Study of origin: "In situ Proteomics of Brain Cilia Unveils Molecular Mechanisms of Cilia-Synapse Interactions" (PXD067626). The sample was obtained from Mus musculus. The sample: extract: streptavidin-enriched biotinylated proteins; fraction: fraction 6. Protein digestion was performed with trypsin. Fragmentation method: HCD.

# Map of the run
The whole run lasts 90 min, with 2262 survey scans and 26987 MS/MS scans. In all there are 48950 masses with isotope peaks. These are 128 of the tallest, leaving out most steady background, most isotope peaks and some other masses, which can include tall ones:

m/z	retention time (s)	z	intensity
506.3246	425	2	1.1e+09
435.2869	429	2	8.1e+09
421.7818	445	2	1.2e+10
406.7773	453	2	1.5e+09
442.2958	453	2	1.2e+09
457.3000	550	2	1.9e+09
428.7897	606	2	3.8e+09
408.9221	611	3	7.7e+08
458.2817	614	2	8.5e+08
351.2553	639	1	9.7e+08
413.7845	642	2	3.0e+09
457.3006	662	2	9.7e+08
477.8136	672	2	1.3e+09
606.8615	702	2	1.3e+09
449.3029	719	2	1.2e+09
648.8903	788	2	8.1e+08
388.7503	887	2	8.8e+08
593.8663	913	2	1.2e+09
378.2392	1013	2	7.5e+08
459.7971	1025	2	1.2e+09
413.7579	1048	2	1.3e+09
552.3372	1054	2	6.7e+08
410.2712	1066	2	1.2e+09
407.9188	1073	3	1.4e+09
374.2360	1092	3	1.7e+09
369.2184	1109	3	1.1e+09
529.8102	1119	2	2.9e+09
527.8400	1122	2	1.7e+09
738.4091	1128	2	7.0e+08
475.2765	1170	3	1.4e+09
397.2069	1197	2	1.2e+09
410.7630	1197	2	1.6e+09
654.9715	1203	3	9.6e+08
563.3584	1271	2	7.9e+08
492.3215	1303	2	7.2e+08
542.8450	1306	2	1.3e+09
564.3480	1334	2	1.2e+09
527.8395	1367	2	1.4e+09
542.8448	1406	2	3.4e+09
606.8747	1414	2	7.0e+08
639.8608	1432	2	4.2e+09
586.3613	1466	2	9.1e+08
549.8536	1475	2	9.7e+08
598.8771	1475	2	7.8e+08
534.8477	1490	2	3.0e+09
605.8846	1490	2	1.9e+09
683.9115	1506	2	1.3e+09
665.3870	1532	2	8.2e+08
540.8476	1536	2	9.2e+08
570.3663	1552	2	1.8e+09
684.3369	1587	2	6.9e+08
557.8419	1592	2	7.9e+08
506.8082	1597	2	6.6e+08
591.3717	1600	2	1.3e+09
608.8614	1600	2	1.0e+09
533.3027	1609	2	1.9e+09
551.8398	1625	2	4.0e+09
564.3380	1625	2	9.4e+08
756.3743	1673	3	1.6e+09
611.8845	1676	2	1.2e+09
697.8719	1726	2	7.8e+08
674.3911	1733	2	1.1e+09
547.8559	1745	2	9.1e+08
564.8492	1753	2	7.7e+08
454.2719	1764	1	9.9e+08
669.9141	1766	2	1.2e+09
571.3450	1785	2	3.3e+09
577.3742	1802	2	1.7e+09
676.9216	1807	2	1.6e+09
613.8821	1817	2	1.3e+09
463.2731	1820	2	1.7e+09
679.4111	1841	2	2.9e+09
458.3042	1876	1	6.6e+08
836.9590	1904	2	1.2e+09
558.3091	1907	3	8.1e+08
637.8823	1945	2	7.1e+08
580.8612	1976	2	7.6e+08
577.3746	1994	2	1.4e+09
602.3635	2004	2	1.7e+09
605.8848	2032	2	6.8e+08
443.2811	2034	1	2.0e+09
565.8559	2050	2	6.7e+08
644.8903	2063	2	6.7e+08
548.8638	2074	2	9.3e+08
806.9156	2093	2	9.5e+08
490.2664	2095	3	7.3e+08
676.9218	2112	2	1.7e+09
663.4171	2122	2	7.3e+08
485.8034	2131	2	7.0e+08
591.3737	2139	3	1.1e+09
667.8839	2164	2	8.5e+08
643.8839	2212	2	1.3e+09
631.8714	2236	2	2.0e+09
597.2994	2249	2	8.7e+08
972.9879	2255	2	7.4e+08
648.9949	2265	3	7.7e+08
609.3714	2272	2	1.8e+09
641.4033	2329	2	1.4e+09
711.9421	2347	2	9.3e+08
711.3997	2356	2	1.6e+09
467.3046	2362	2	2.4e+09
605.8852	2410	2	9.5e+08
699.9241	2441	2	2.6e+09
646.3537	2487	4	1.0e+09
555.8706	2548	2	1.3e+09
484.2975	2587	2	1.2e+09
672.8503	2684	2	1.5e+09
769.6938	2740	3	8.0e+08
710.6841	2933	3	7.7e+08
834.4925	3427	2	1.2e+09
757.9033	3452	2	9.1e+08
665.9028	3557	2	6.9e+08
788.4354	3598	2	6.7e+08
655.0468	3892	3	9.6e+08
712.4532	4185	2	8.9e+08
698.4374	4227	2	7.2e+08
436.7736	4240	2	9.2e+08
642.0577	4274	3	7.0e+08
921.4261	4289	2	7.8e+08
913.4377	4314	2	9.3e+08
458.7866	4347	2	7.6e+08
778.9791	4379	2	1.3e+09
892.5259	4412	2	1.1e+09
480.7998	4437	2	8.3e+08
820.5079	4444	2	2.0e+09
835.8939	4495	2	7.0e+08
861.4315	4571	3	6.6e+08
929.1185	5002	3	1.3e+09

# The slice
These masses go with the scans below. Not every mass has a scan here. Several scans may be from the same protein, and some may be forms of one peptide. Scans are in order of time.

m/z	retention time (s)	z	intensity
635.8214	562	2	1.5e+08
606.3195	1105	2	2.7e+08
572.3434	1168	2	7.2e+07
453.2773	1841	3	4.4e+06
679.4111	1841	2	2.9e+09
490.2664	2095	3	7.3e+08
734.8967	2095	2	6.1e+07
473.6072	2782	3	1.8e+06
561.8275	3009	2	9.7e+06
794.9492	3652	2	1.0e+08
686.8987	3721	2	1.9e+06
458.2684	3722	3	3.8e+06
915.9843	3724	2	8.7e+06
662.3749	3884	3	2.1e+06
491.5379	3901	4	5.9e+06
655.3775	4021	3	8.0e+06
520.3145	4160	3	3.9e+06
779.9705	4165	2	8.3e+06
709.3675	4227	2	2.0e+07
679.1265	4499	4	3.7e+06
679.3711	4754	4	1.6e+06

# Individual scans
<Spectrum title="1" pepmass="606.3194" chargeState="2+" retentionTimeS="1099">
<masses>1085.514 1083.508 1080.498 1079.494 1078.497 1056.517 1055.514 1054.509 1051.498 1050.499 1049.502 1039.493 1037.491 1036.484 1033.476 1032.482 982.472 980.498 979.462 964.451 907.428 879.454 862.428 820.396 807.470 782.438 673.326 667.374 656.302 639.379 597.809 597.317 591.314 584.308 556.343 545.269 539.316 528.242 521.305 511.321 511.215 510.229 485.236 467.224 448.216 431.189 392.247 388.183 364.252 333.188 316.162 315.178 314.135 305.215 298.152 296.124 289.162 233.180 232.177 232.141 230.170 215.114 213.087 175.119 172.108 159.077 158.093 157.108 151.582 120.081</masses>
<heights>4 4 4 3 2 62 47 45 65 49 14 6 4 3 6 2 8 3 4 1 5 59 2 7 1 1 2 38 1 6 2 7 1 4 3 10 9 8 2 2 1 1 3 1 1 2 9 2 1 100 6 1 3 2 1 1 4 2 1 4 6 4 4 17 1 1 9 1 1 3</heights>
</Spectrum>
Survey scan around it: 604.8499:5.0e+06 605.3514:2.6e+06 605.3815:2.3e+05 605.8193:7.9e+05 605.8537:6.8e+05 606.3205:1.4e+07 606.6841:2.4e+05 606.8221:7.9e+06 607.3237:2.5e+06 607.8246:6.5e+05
Assignments:
175.119 → y1+ +R
232.141 → y2+ +G
333.188 → y3+ +T
448.216 → y4+ +D
545.269 → y5+ +P
673.326 → y6+ +Q
820.396 → y7+ +F
392.247 → b1+ +(tmtpro)-S
539.316 → b2+ +F
667.374 → b3+ +Q
879.454 → b5+ +PD
980.498 → b6+ +T
157.108 → y1-H2O+
158.093 → y1-NH3+
215.114 → y2-NH3+
315.178 → y3-H2O+
316.162 → y3-NH3+
431.189 → y4-NH3+
528.242 → y5-NH3+
656.302 → y6-NH3+
521.305 → b2-H2O+
862.428 → b5-NH3+
364.252 → a1+
511.321 → a2+
639.379 → a3+
597.317 → prec-H2O++
597.809 → prec-NH3++
159.077 → internal TG
213.087 → internal PD
296.124 → internal PDT-H2O
314.135 → internal PDT
120.081 → imm F
305.215 → cleaved tag
Best match: (tmtpro)-SFQPDTGR
Estimated probability: 0.99
Could also be: nothing close
Source protein: Pyruvate carboxylase, mitochondrial (Pc, Q05920)

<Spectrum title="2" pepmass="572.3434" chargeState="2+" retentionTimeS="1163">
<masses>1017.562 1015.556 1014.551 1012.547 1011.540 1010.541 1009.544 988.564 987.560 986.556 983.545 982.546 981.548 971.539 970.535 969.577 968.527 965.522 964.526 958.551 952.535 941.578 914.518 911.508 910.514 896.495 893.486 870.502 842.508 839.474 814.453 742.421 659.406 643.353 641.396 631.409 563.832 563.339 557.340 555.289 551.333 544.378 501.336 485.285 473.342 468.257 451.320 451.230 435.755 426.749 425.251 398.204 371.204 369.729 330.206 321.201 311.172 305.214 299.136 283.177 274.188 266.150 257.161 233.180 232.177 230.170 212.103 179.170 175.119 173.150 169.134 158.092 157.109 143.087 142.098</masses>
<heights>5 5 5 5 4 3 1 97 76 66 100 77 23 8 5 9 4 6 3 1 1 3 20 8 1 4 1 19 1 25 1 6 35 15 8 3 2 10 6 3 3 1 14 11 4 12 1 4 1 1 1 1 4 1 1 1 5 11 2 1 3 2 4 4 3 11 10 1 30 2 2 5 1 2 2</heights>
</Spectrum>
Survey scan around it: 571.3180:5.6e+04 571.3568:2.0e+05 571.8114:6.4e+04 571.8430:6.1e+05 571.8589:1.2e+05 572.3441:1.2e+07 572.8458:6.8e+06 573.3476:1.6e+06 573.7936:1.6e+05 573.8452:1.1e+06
Assignments:
175.119 → y1+ +R
274.188 → y2+ +V
485.285 → y4+ +PN
643.353 → y6+ +AS
742.421 → y7+ +V
501.336 → b2+ +(tmtpro)-PV
659.406 → b4+ +AS
870.502 → b6+ +PN
969.577 → b7+ +V
157.109 → y1-H2O+
158.092 → y1-NH3+
257.161 → y2-NH3+
371.204 → y3-NH3+
468.257 → y4-NH3+
555.289 → y5-NH3+
641.396 → b4-H2O+
952.535 → b7-NH3+
473.342 → a2+
544.378 → a3+
631.409 → a4+
842.508 → a6+
941.578 → a7+
563.339 → prec-H2O++
563.832 → prec-NH3++
299.136 → internal SPN
311.172 → internal PNV
398.204 → internal SPNV
305.214 → cleaved tag
Best match: (tmtpro)-PVASPNVR
Estimated probability: 0.98
Could also be: nothing close
Source protein: Pyruvate carboxylase, mitochondrial (Pc, Q05920)

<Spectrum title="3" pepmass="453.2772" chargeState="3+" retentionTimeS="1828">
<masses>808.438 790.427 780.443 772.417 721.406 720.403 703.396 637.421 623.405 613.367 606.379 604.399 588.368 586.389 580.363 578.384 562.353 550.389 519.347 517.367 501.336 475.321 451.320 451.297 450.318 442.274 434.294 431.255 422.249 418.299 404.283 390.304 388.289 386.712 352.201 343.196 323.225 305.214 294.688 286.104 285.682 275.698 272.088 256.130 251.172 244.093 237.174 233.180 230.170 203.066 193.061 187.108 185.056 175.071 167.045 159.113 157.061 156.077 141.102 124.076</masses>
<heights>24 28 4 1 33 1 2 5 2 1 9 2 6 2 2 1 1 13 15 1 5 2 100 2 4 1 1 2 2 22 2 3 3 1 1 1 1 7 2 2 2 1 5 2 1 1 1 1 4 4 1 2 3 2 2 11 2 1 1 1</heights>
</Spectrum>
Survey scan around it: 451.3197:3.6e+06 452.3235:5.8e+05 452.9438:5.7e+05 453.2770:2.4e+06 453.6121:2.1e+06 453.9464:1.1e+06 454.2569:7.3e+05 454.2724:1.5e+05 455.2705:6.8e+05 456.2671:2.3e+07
Assignments:
451.320 → y1+ +K(tmtpro)
550.389 → y2+ +V
275.698 → y2++
637.421 → y3+ +S
418.299 → b1+ +(tmtpro)-L
519.347 → b2+ +T
606.379 → b3+ +S
721.406 → b4+ +D
808.438 → b5+ +S
434.294 → y1-NH3+
501.336 → b2-H2O+
588.368 → b3-H2O+
703.396 → b4-H2O+
790.427 → b5-H2O+
390.304 → a1+
578.384 → a3+
780.443 → a5+
159.113 → internal SV-CO
175.071 → internal SD-CO
185.056 → internal SD-H2O
187.108 → internal SV
203.066 → internal SD
305.214 → cleaved tag
Best match: (tmtpro)-LTSDSVK(tmtpro)
Estimated probability: 0.99
Could also be: nothing close
Source protein: Pyruvate carboxylase, mitochondrial (Pc, Q05920)

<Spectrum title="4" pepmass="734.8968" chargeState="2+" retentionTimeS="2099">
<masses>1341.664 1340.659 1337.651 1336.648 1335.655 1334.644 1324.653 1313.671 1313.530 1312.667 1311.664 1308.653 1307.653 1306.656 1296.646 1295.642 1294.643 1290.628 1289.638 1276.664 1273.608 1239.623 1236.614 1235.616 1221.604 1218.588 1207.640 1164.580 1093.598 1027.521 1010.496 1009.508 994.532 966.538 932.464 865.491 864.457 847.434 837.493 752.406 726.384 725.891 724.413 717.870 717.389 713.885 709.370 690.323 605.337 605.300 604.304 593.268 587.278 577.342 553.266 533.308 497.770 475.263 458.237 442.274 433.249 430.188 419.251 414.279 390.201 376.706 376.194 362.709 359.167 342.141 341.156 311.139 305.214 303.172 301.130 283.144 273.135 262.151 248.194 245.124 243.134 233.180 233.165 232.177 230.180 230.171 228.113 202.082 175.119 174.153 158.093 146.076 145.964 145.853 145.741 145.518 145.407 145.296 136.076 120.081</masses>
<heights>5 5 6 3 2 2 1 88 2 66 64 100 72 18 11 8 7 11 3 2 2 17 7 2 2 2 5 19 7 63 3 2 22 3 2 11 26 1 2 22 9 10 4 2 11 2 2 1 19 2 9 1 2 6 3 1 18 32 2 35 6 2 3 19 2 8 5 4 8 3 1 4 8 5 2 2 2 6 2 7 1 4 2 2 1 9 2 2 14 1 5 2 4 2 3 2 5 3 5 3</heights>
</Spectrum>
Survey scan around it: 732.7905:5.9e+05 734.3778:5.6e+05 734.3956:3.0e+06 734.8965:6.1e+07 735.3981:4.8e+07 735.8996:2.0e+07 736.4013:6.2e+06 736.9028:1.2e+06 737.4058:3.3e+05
Assignments:
175.119 → y1+ +R
262.151 → y2+ +S
376.194 → y3+ +N
475.263 → y4+ +V
604.304 → y5+ +E
717.389 → y6+ +I
864.457 → y7+ +F
1027.521 → y8+ +Y
442.274 → b1+ +(tmtpro)-H
605.337 → b2+ +Y
752.406 → b3+ +F
865.491 → b4+ +I
433.249 → b4++
994.532 → b5+ +E
497.770 → b5++
1093.598 → b6+ +V
1207.640 → b7+ +N
158.093 → y1-NH3+
245.124 → y2-NH3+
359.167 → y3-NH3+
458.237 → y4-NH3+
587.278 → y5-NH3+
847.434 → y7-NH3+
1009.508 → y8-H2O+
1010.496 → y8-NH3+
1276.664 → b8-H2O+
414.279 → a1+
577.342 → a2+
724.413 → a3+
837.493 → a4+
966.538 → a5+
725.891 → prec-H2O++
726.384 → prec-NH3++
390.201 → internal FIE
553.266 → internal YFIE
120.081 → imm F
136.076 → imm Y
305.214 → cleaved tag
Best match: (tmtpro)-HYFIEVNSR
Estimated probability: 0.99
Could also be: nothing close
Source protein: Pyruvate carboxylase, mitochondrial (Pc, Q05920)

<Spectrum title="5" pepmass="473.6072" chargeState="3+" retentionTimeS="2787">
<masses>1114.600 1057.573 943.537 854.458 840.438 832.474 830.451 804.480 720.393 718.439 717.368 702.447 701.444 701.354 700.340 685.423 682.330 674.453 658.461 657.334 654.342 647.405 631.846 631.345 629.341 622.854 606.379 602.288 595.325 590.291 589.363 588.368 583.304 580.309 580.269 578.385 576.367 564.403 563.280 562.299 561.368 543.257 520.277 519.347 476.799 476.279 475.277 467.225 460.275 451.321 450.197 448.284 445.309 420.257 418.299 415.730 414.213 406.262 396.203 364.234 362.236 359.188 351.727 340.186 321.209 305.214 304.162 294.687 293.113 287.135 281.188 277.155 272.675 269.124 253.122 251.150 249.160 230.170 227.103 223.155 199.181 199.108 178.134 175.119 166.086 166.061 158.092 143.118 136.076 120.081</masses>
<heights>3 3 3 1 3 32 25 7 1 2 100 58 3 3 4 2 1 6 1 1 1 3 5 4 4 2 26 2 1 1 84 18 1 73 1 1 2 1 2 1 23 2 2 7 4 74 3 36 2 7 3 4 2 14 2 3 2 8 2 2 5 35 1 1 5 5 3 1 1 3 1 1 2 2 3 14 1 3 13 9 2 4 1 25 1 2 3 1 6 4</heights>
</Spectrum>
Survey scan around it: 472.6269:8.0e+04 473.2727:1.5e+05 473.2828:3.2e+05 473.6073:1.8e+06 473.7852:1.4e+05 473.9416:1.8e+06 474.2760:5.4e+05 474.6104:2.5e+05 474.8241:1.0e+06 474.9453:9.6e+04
Assignments:
175.119 → y1+ +R
304.162 → y2+ +E
467.225 → y3+ +Y
580.309 → y4+ +L
717.368 → y5+ +H
359.188 → y5++
830.451 → y6+ +L
415.730 → y6++
943.537 → y7+ +I
1057.573 → y8+ +N
362.236 → b1+ +(tmtpro)-G
476.279 → b2+ +N
589.363 → b3+ +I
702.447 → b4+ +L
420.257 → b5++ +H
476.799 → b6++ +L
622.854 → b8++ +YE
158.092 → y1-NH3+
287.135 → y2-NH3+
450.197 → y3-NH3+
562.299 → y4-H2O+
563.280 → y4-NH3+
700.340 → y5-NH3+
685.423 → b4-NH3+
448.284 → a2+
561.368 → a3+
674.453 → a4+
223.155 → internal LH-CO
249.160 → internal LY-CO
251.150 → internal LH
277.155 → internal LY
293.113 → internal YE
364.234 → internal ILH
414.213 → internal HLY
543.257 → internal HLYE
136.076 → imm Y
305.214 → cleaved tag
Best match: (tmtpro)-GNILHLYER
Estimated probability: 0.99
Could also be: nothing close
Source protein: Pyruvate carboxylase, mitochondrial (Pc, Q05920)

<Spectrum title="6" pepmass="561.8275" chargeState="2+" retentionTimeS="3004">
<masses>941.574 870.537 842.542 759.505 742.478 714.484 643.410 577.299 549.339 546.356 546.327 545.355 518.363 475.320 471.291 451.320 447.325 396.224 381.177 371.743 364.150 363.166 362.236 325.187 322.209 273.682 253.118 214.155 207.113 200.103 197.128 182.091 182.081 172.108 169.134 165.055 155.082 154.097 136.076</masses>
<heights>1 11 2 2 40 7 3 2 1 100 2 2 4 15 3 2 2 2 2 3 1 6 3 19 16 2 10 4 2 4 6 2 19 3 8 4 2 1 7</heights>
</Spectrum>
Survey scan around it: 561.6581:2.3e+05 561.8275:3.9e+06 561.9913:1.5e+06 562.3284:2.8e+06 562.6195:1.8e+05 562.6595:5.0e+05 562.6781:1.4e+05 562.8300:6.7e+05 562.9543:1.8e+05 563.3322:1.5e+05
Assignments:
182.081 → y1+ +Y
253.118 → y2+ +A
381.177 → y3+ +Q
577.299 → y5+ +PV
362.236 → b1+ +(tmtpro)-G
475.320 → b2+ +L
546.356 → b3+ +A
643.410 → b4+ +P
742.478 → b5+ +V
870.537 → b6+ +Q
941.574 → b7+ +A
363.166 → y3-H2O+
364.150 → y3-NH3+
447.325 → a2+
518.363 → a3+
714.484 → a5+
842.542 → a6+
169.134 → internal PV-CO
172.108 → internal QA-CO
197.128 → internal PV
200.103 → internal QA
325.187 → internal PVQ
396.224 → internal APVQ
136.076 → imm Y
Best match: (tmtpro)-GLAPVQAY
Estimated probability: 0.99
Could also be: nothing close
Source protein: Pyruvate carboxylase, mitochondrial (Pc, Q05920)

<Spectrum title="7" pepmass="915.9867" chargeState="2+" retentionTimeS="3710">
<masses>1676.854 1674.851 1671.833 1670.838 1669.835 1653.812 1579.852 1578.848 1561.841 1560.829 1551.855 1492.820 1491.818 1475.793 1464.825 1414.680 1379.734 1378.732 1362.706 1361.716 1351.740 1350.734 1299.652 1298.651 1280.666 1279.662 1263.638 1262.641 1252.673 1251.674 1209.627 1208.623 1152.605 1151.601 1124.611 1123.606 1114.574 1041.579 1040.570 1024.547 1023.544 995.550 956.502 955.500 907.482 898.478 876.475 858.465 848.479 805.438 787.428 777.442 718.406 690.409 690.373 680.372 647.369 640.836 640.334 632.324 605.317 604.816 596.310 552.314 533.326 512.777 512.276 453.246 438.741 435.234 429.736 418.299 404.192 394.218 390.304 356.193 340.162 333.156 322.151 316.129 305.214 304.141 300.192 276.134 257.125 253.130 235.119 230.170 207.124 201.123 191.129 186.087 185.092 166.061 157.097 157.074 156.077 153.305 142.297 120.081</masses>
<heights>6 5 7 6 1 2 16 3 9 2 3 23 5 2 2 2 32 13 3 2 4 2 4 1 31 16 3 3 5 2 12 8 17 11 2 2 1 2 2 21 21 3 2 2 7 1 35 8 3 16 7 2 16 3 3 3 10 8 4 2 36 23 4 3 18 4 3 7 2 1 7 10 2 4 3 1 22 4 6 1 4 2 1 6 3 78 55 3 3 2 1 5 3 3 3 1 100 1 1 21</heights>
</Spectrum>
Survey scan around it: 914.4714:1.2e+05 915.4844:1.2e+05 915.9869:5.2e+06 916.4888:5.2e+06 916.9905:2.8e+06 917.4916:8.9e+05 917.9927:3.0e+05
Assignments:
156.077 → y1+ +H
253.130 → y2+ +P
340.162 → y3+ +S
453.246 → y4+ +I
552.314 → y5+ +V
680.372 → y7+ +GA
955.500 → y9+ +FQ
1298.651 → y13+
418.299 → b1+ +(tmtpro)-L
533.326 → b2+ +D
647.369 → b3+ +N
718.406 → b4+ +A
805.438 → b5+ +S
876.475 → b6+ +A
1023.544 → b7+ +F
1151.601 → b8+ +Q
1208.623 → b9+ +G
1279.662 → b10+ +A
1378.732 → b11+ +V
1491.818 → b12+ +I
1578.848 → b13+ +S
235.119 → y2-H2O+
322.151 → y3-H2O+
435.234 → y4-H2O+
787.428 → b5-H2O+
858.465 → b6-H2O+
1262.641 → b10-NH3+
1560.829 → b13-H2O+
390.304 → a1+
690.409 → a4+
777.442 → a5+
848.479 → a6+
995.550 → a7+
1123.606 → a8+
1251.674 → a10+
1350.734 → a11+
907.482 → prec-NH3++
157.097 → internal SP-CO
185.092 → internal SP
186.087 → internal NA
201.123 → internal IS
257.125 → internal QGA
276.134 → internal FQ
300.192 → internal VIS
333.156 → internal FQG
356.193 → internal QGAV
404.192 → internal AFQG
120.081 → imm F
305.214 → cleaved tag
1024.547 → b7+ M+1
1124.611 → a8+ M+1
1263.638 → b10-NH3+ M+1
Best match: (tmtpro)-LDNASAFQGAVISPH
Estimated probability: 0.99
Could also be: nothing close
Source protein: Pyruvate carboxylase, mitochondrial (Pc, Q05920)

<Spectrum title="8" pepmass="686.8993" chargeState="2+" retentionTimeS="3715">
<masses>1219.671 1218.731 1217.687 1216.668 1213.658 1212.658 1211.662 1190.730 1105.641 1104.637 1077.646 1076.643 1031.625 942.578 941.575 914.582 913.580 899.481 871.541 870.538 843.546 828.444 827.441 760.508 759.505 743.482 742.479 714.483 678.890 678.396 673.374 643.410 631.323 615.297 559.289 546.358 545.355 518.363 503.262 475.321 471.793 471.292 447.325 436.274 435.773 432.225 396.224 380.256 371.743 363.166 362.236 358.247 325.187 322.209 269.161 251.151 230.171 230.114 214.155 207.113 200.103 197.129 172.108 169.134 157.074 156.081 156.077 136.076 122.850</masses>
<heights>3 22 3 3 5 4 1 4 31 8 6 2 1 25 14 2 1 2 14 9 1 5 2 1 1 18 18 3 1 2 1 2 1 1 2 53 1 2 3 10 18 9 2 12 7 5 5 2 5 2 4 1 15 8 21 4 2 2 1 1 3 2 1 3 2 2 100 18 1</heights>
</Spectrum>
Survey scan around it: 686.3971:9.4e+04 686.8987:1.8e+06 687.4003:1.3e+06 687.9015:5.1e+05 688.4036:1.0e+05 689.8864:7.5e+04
Compared with scan 6, this peptide measures about 250.14 Da heavier. Recurring here: that scan's b1+, b2+, b3+, b4+, b5+, b6+ and b7+. Shifted by that mass: that scan's y1+ to 432.225 (y3+ here), y2+ to 503.262 (y4+ here), y3+ to 631.323 (y5+ here), y5+ to 827.441 (y7+ here).
Assignments:
156.077 → y1+ +H
269.161 → y2+ +L
432.225 → y3+ +Y
503.262 → y4+ +A
631.323 → y5+ +Q
827.441 → y7+ +PV
362.236 → b1+ +(tmtpro)-G
475.321 → b2+ +L
546.358 → b3+ +A
643.410 → b4+ +P
742.479 → b5+ +V
870.538 → b6+ +Q
941.575 → b7+ +A
1104.637 → b8+ +Y
251.151 → y2-H2O+
447.325 → a2+
518.363 → a3+
714.483 → a5+
913.580 → a7+
1076.643 → a8+
169.134 → internal PV-CO
172.108 → internal QA-CO
197.129 → internal PV
200.103 → internal QA
325.187 → internal PVQ
363.166 → internal QAY
396.224 → internal APVQ
559.289 → internal PVQAY
136.076 → imm Y
Best match: (tmtpro)-GLAPVQAYLH
Estimated probability: 0.99
Could also be: nothing close
Source protein: Pyruvate carboxylase, mitochondrial (Pc, Q05920)

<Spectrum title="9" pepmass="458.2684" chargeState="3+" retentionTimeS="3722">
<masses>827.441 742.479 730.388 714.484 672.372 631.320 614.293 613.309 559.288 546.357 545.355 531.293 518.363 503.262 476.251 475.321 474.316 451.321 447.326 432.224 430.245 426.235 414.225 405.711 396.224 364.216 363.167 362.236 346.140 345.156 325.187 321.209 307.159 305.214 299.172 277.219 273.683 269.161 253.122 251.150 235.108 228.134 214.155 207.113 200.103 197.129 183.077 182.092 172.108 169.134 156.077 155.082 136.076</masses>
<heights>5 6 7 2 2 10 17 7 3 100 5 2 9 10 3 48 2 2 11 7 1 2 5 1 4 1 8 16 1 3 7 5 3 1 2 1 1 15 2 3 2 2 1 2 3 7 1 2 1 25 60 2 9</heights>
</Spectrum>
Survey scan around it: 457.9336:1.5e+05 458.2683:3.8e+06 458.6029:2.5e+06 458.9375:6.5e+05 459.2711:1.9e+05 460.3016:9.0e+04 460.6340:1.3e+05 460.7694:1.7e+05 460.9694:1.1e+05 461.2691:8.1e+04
Same neutral mass as scan 8, in a different charge state and at about the same time. The peaks in common include scan 8's b3+, b5+, y1+, y2+, y3+, y4+, y5+ and y7+.
Assignments:
156.077 → y1+ +H
269.161 → y2+ +L
432.224 → y3+ +Y
503.262 → y4+ +A
631.320 → y5+ +Q
730.388 → y6+ +V
827.441 → y7+ +P
414.225 → y7++
362.236 → b1+ +(tmtpro)-G
475.321 → b2+ +L
546.357 → b3+ +A
742.479 → b5+ +PV
251.150 → y2-H2O+
614.293 → y5-NH3+
405.711 → y7-NH3++
447.326 → a2+
518.363 → a3+
714.484 → a5+
169.134 → internal PV-CO
172.108 → internal QA-CO
197.129 → internal PV
200.103 → internal QA
207.113 → internal AY-CO
228.134 → internal VQ
235.108 → internal AY
299.172 → internal VQA
325.187 → internal PVQ
363.167 → internal QAY
396.224 → internal APVQ
476.251 → internal QAYL
559.288 → internal PVQAY
672.372 → internal PVQAYL
136.076 → imm Y
305.214 → cleaved tag
Best match: (tmtpro)-GLAPVQAYLH
Estimated probability: 0.99
Could also be: nothing close
Source protein: Pyruvate carboxylase, mitochondrial (Pc, Q05920)

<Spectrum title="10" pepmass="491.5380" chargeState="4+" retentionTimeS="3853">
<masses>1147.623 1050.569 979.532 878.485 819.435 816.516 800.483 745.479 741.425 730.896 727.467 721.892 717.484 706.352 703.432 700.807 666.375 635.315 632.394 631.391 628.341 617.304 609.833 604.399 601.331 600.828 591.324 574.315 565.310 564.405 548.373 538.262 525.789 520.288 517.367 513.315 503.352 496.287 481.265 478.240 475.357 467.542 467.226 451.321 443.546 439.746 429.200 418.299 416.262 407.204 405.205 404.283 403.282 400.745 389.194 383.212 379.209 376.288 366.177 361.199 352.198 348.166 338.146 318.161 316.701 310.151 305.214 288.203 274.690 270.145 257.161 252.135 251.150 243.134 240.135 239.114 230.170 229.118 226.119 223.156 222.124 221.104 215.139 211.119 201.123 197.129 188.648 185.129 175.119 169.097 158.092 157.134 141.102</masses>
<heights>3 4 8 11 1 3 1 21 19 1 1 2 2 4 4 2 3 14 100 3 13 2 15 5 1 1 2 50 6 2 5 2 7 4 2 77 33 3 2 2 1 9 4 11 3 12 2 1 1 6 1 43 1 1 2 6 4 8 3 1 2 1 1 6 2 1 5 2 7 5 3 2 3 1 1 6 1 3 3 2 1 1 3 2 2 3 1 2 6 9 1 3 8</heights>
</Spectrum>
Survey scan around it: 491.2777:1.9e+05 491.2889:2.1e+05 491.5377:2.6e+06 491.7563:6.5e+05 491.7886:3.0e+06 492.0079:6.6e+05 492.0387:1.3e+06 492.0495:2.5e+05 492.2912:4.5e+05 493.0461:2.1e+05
Assignments:
175.119 → y1+ +R
288.203 → y2+ +L
416.262 → y3+ +Q
513.315 → y4+ +P
257.161 → y4++
628.341 → y5+ +D
741.425 → y6+ +L
878.485 → y7+ +H
439.746 → y7++
979.532 → y8+ +T
1050.569 → y9+ +A
525.789 → y9++
1147.623 → y10+ +P
574.315 → y10++
383.212 → y10+++
609.833 → y11++ +A
666.375 → y12++ +I
730.896 → y13++ +E
404.283 → b1+ +(tmtpro)-V
503.352 → b2+ +V
632.394 → b3+ +E
745.479 → b4+ +I
816.516 → b5+ +A
158.092 → y1-NH3+
496.287 → y4-NH3+
481.265 → y8-H2O++
565.310 → y10-H2O++
600.828 → y11-H2O++
721.892 → y13-H2O++
727.467 → b4-H2O+
376.288 → a1+
475.357 → a2+
604.399 → a3+
717.484 → a4+
141.102 → internal AP-CO
157.134 → internal IA-CO
169.097 → internal AP
185.129 → internal IA
201.123 → internal VE-CO
211.119 → internal TH-CO
215.139 → internal EI-CO
221.104 → internal TH-H2O
223.156 → internal HL-CO
226.119 → internal PQ
229.118 → internal VE
239.114 → internal TH
240.135 → internal APA
243.134 → internal EI
251.150 → internal HL
252.135 → internal PAT-H2O
270.145 → internal PAT
310.151 → internal ATH
352.198 → internal THL
366.177 → internal HLD
407.204 → internal PATH
467.226 → internal THLD
520.288 → internal PATHL
635.315 → internal PATHLD
305.214 → cleaved tag
601.331 → y11-H2O++ M+1
Best match: (tmtpro)-VVEIAPATHLDPQLR
Estimated probability: 0.99
Could also be: nothing close
Source protein: Pyruvate carboxylase, mitochondrial (Pc, Q05920)

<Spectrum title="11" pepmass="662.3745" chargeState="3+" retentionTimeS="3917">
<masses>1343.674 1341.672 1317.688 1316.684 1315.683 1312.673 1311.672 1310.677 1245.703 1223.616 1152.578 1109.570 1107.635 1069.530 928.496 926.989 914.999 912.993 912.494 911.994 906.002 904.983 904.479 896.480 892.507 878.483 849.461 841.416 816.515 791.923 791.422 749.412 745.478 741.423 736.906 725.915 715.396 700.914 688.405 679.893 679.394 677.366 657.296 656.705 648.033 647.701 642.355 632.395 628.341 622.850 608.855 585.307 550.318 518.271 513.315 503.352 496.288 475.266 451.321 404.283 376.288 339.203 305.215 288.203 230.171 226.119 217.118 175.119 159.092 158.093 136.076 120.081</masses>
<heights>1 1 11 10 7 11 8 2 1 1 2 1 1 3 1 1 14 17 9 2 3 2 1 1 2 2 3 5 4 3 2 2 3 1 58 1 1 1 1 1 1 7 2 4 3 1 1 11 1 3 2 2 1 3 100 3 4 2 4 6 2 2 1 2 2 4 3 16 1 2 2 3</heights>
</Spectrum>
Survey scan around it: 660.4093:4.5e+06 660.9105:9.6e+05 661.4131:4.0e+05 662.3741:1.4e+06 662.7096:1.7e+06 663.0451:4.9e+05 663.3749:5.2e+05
Assignments: no ion series assigned
Best match: unassigned

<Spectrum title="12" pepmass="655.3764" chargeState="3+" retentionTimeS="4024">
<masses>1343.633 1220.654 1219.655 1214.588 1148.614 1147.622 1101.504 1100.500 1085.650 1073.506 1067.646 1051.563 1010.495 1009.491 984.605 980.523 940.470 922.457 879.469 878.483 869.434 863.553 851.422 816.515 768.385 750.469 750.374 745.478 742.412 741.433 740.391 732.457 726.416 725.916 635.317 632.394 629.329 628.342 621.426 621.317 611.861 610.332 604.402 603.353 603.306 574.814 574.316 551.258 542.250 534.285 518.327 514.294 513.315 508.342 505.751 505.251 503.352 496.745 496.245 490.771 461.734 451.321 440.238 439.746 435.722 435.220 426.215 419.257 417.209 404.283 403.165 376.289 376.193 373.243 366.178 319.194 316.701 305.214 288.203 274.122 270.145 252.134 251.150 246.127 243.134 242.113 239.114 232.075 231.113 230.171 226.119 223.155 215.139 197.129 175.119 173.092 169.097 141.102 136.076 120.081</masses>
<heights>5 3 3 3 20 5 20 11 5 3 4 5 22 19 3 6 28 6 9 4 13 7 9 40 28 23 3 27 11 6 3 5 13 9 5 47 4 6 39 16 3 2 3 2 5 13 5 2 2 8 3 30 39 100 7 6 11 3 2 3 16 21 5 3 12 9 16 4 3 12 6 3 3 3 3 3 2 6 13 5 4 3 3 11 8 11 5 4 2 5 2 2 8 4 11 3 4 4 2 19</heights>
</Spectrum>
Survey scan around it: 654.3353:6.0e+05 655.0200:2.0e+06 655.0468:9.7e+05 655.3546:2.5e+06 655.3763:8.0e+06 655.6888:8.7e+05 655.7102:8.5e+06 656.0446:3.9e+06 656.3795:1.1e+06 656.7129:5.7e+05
Compared with scan 10, this peptide measures about 0.98 Da heavier. The peaks in common include scan 10's b1+, b2+, b3+, b4+, b5+, y1+ and y2+. Shifted by that mass, divided by the ion's charge: scan 10's y4+ to 514.294, y5+ to 629.329, y6+ to 742.412, y7+ to 879.469, y7++ to 440.238.
Assignments:
175.119 → y1+ +R
288.203 → y2+ +L
514.294 → y4+ +PQ(deam)
629.329 → y5+ +D
742.412 → y6+ +L
879.469 → y7+ +H
440.238 → y7++
980.523 → y8+ +T
1051.563 → y9+ +A
1148.614 → y10+ +P
1219.655 → y11+ +A
610.332 → y11++
404.283 → b1+ +(tmtpro)-V
503.352 → b2+ +V
632.394 → b3+ +E
745.478 → b4+ +I
816.515 → b5+ +A
984.605 → b7+ +PA
1085.650 → b8+ +T
611.861 → b9++ +H
725.916 → b11++ +LD
1067.646 → b8-H2O+
376.289 → a1+
604.402 → a3+
252.134 → internal PAT-H2O
270.145 → internal PAT
366.178 → internal HLD
635.317 → internal PATHLD
305.214 → cleaved tag
726.416 → b11++ M+1
1220.654 → y11+ M+1
Best match: (tmtpro)-VVEIAPATHLDPQ(deam)LR
Estimated probability: 0.65
Could also be: nothing close
Source protein: Pyruvate carboxylase, mitochondrial (Pc, Q05920), if the peptide is right

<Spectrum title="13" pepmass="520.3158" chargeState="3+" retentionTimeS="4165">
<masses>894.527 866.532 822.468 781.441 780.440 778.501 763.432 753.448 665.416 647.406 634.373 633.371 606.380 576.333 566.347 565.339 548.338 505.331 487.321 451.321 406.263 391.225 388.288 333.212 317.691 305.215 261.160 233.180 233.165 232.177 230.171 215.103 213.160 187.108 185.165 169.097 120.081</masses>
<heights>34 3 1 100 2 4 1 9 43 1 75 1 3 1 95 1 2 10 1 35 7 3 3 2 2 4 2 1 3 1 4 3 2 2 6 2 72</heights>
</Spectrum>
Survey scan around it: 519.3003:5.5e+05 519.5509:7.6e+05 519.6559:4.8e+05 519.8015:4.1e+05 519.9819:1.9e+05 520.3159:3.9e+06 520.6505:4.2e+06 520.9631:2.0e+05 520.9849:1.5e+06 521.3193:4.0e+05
Assignments:
451.321 → y1+ +K(tmtpro)
566.347 → y2+ +D
665.416 → y3+ +V
333.212 → y3++
778.501 → y4+ +L
406.263 → b1+ +(tmtpro)-T
505.331 → b2+ +V
634.373 → b3+ +E
781.441 → b4+ +F
894.527 → b5+ +L
548.338 → y2-H2O+
647.406 → y3-H2O+
487.321 → b2-H2O+
763.432 → b4-H2O+
606.380 → a3+
753.448 → a4+
866.532 → a5+
185.165 → internal LV-CO
187.108 → internal VD-CO
213.160 → internal LV
215.103 → internal VD
233.165 → internal FL-CO
261.160 → internal FL
120.081 → imm F
305.215 → cleaved tag
Best match: (tmtpro)-TVEFLVDK(tmtpro)
Estimated probability: 0.99
Could also be: nothing close
Source protein: Pyruvate carboxylase, mitochondrial (Pc, Q05920)

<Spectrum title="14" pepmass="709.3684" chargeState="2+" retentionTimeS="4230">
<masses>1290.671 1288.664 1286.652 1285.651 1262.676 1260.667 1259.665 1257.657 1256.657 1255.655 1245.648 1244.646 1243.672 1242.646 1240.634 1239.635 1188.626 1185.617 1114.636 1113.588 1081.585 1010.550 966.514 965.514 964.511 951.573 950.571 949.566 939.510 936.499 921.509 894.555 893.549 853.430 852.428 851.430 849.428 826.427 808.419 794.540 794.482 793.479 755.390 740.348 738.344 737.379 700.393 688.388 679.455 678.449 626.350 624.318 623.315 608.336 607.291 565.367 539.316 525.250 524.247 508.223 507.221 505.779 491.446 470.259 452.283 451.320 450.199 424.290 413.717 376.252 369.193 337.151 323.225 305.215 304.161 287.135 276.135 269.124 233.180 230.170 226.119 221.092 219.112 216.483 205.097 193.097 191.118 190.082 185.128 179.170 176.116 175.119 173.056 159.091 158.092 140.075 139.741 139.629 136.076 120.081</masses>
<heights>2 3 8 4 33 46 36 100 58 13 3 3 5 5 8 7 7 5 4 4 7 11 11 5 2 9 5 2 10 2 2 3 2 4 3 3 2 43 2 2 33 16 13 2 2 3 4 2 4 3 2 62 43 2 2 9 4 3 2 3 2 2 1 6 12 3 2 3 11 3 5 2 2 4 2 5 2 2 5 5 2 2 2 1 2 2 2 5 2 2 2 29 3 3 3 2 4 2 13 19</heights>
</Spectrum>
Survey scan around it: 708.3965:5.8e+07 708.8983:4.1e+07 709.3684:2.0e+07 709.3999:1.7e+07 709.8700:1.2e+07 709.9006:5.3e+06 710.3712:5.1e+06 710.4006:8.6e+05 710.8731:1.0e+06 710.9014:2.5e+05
Assignments:
190.082 → y2+ +GN
337.151 → y3+ +F
376.252 → b1+ +(tmtpro)-A
539.316 → b2+ +Y
626.350 → b3+ +S
755.390 → b4+ +E
826.427 → b5+ +A
939.510 → b6+ +L
1010.550 → b7+ +A
1081.585 → b8+ +A
173.056 → y2-NH3+
608.336 → b3-H2O+
737.379 → b4-H2O+
808.419 → b5-H2O+
921.509 → b6-H2O+
120.081 → imm F
136.076 → imm Y
305.215 → cleaved tag
Best match: (tmtpro)-AYSEALAAFGN
Estimated probability: 0.99
Could also be: nothing close
Source protein: Pyruvate carboxylase, mitochondrial (Pc, Q05920)

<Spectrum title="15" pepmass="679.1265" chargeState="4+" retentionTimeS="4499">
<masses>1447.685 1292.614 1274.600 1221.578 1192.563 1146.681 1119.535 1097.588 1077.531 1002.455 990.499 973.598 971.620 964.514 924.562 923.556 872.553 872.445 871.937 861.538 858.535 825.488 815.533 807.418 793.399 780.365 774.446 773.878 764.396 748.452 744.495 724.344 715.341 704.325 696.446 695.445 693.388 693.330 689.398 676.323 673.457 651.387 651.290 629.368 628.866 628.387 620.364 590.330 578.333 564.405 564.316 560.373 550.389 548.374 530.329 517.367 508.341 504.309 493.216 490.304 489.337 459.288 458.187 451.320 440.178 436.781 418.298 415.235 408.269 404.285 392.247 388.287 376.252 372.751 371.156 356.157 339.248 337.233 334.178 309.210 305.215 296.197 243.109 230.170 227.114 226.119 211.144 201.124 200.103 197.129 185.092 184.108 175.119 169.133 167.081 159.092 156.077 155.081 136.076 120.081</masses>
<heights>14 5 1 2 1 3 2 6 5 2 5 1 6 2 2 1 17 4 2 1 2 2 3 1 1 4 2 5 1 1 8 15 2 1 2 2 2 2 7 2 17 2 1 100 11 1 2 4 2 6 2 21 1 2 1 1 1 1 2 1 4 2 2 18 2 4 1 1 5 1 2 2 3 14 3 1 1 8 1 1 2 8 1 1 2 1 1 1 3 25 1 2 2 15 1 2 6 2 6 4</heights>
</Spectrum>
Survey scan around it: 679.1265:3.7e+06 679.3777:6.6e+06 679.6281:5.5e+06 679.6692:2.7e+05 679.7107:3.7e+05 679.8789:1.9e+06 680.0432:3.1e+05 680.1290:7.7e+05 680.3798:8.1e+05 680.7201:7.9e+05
Assignments:
156.077 → y1+ +H
227.114 → y2+ +A
356.157 → y3+ +E
493.216 → y4+ +H
693.330 → y6+ +SL
780.365 → y7+ +S
990.499 → y9+ +PI
1077.531 → y10+ +S
1192.563 → y11+ +D
1447.685 → y14+ +PGT
724.344 → y14++
773.878 → y15++ +V
871.937 → y17++ +PV
376.252 → b1+ +(tmtpro)-A
489.337 → b2+ +I
560.373 → b3+ +A
673.457 → b4+ +I
744.495 → b5+ +A
815.533 → b6+ +A
872.553 → b7+ +G
971.620 → b8+ +V
715.341 → y14-H2O++
200.103 → internal AAG
296.197 → internal VPV
371.156 → internal PGTD
458.187 → internal PGTDS
305.215 → cleaved tag
Best match: (tmtpro)-AIAIAAGVPVVPGTDSPISSLHEAH
Estimated probability: 0.99
Could also be: nothing close
Source protein: Pyruvate carboxylase, mitochondrial (Pc, Q05920)

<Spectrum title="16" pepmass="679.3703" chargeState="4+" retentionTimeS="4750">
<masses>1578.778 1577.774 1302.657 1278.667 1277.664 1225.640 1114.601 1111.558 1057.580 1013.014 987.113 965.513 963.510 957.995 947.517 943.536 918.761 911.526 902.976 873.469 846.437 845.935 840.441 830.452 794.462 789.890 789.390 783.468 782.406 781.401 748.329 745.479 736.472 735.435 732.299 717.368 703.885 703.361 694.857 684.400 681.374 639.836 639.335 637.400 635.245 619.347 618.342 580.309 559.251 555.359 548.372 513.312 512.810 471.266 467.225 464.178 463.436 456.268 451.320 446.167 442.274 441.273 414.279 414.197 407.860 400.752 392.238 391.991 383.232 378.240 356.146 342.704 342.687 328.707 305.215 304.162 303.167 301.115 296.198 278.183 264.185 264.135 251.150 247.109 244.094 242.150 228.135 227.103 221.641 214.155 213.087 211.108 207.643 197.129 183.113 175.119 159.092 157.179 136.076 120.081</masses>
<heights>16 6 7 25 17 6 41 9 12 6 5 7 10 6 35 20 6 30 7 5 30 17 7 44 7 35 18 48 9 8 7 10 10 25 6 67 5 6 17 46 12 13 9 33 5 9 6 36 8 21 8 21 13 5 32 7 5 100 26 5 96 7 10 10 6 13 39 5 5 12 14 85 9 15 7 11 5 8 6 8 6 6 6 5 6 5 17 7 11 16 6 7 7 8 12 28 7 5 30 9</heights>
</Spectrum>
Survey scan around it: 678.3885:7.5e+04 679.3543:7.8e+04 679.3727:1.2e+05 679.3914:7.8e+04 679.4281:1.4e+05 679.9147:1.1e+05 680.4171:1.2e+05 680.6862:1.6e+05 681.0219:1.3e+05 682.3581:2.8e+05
Compared with scan 5, this peptide measures about 1295.65 Da heavier. Shared peaks include that scan's y1+, y2+, y3+, y4+, y5+, y6+, y7+ and y8+.
Assignments:
175.119 → y1+ +R
304.162 → y2+ +E
467.225 → y3+ +Y
580.309 → y4+ +L
717.368 → y5+ +H
830.452 → y6+ +L
943.536 → y7+ +I
1057.580 → y8+ +N
1114.601 → y9+ +G
1277.664 → y10+ +Y
639.335 → y10++
703.361 → y11++ +Q
1577.774 → y13+ +GD
789.390 → y13++
845.935 → y14++ +L
442.274 → b1+ +(tmtpro)-H
221.641 → b1++
555.359 → b2+ +I
278.183 → b2++
684.400 → b3+ +E
342.704 → b3++
783.468 → b4+ +V
392.238 → b4++
911.526 → b5+ +Q
456.268 → b5++
512.810 → b6++ +I
694.857 → y11-NH3++
957.995 → y16-NH3++
383.232 → b4-H2O++
414.279 → a1+
214.155 → internal QI-CO
228.135 → internal VQ
242.150 → internal QI
244.094 → internal DQ
251.150 → internal LH
301.115 → internal GDQ
414.197 → internal LGDQ
464.178 → internal GDQY
136.076 → imm Y
305.215 → cleaved tag
639.836 → y10++ M+1
846.437 → y14++ M+1
1278.667 → y10+ M+1
Best match: (tmtpro)-HIEVQILGDQYGNILHLYER
Estimated probability: 0.99
Could also be: nothing close
Source protein: Pyruvate carboxylase, mitochondrial (Pc, Q05920)

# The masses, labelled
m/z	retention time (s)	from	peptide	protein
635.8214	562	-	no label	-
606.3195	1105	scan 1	(tmtpro)-SFQPDTGR	Pc
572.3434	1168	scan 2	(tmtpro)-PVASPNVR	Pc
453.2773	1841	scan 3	(tmtpro)-LTSDSVK(tmtpro)	Pc
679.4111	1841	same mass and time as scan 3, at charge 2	(tmtpro)-LTSDSVK(tmtpro)	Pc
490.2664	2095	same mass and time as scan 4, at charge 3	(tmtpro)-HYFIEVNSR	Pc
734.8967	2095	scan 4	(tmtpro)-HYFIEVNSR	Pc
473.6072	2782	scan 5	(tmtpro)-GNILHLYER	Pc
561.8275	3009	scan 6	(tmtpro)-GLAPVQAY	Pc
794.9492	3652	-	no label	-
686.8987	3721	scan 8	(tmtpro)-GLAPVQAYLH	Pc
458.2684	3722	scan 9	(tmtpro)-GLAPVQAYLH	Pc
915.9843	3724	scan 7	(tmtpro)-LDNASAFQGAVISPH	Pc
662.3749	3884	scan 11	no label	-
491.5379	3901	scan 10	(tmtpro)-VVEIAPATHLDPQLR	Pc
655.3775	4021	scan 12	(tmtpro)-VVEIAPATHLDPQ(deam)LR (uncertain)	Pc, if the peptide is right
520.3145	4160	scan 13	(tmtpro)-TVEFLVDK(tmtpro)	Pc
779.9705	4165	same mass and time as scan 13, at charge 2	(tmtpro)-TVEFLVDK(tmtpro)	Pc
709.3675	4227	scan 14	(tmtpro)-AYSEALAAFGN	Pc
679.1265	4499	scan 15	(tmtpro)-AIAIAAGVPVVPGTDSPISSLHEAH	Pc
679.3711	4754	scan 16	(tmtpro)-HIEVQILGDQYGNILHLYER	Pc

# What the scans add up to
- Scans 1, 2, 3, 4, 5, 6, 7, 8, 9, 10, 13, 14, 15 and 16: 13 peptides of Pyruvate carboxylase, mitochondrial (Pc, Q05920). These scans cover residues 23-30, 89-98, 157-181, 220-230, 244-263, 274-288, 291-297, 309-316, 320-328, 386-393 and 407-421 of its 1178 residues. Scan 12 may belong here too.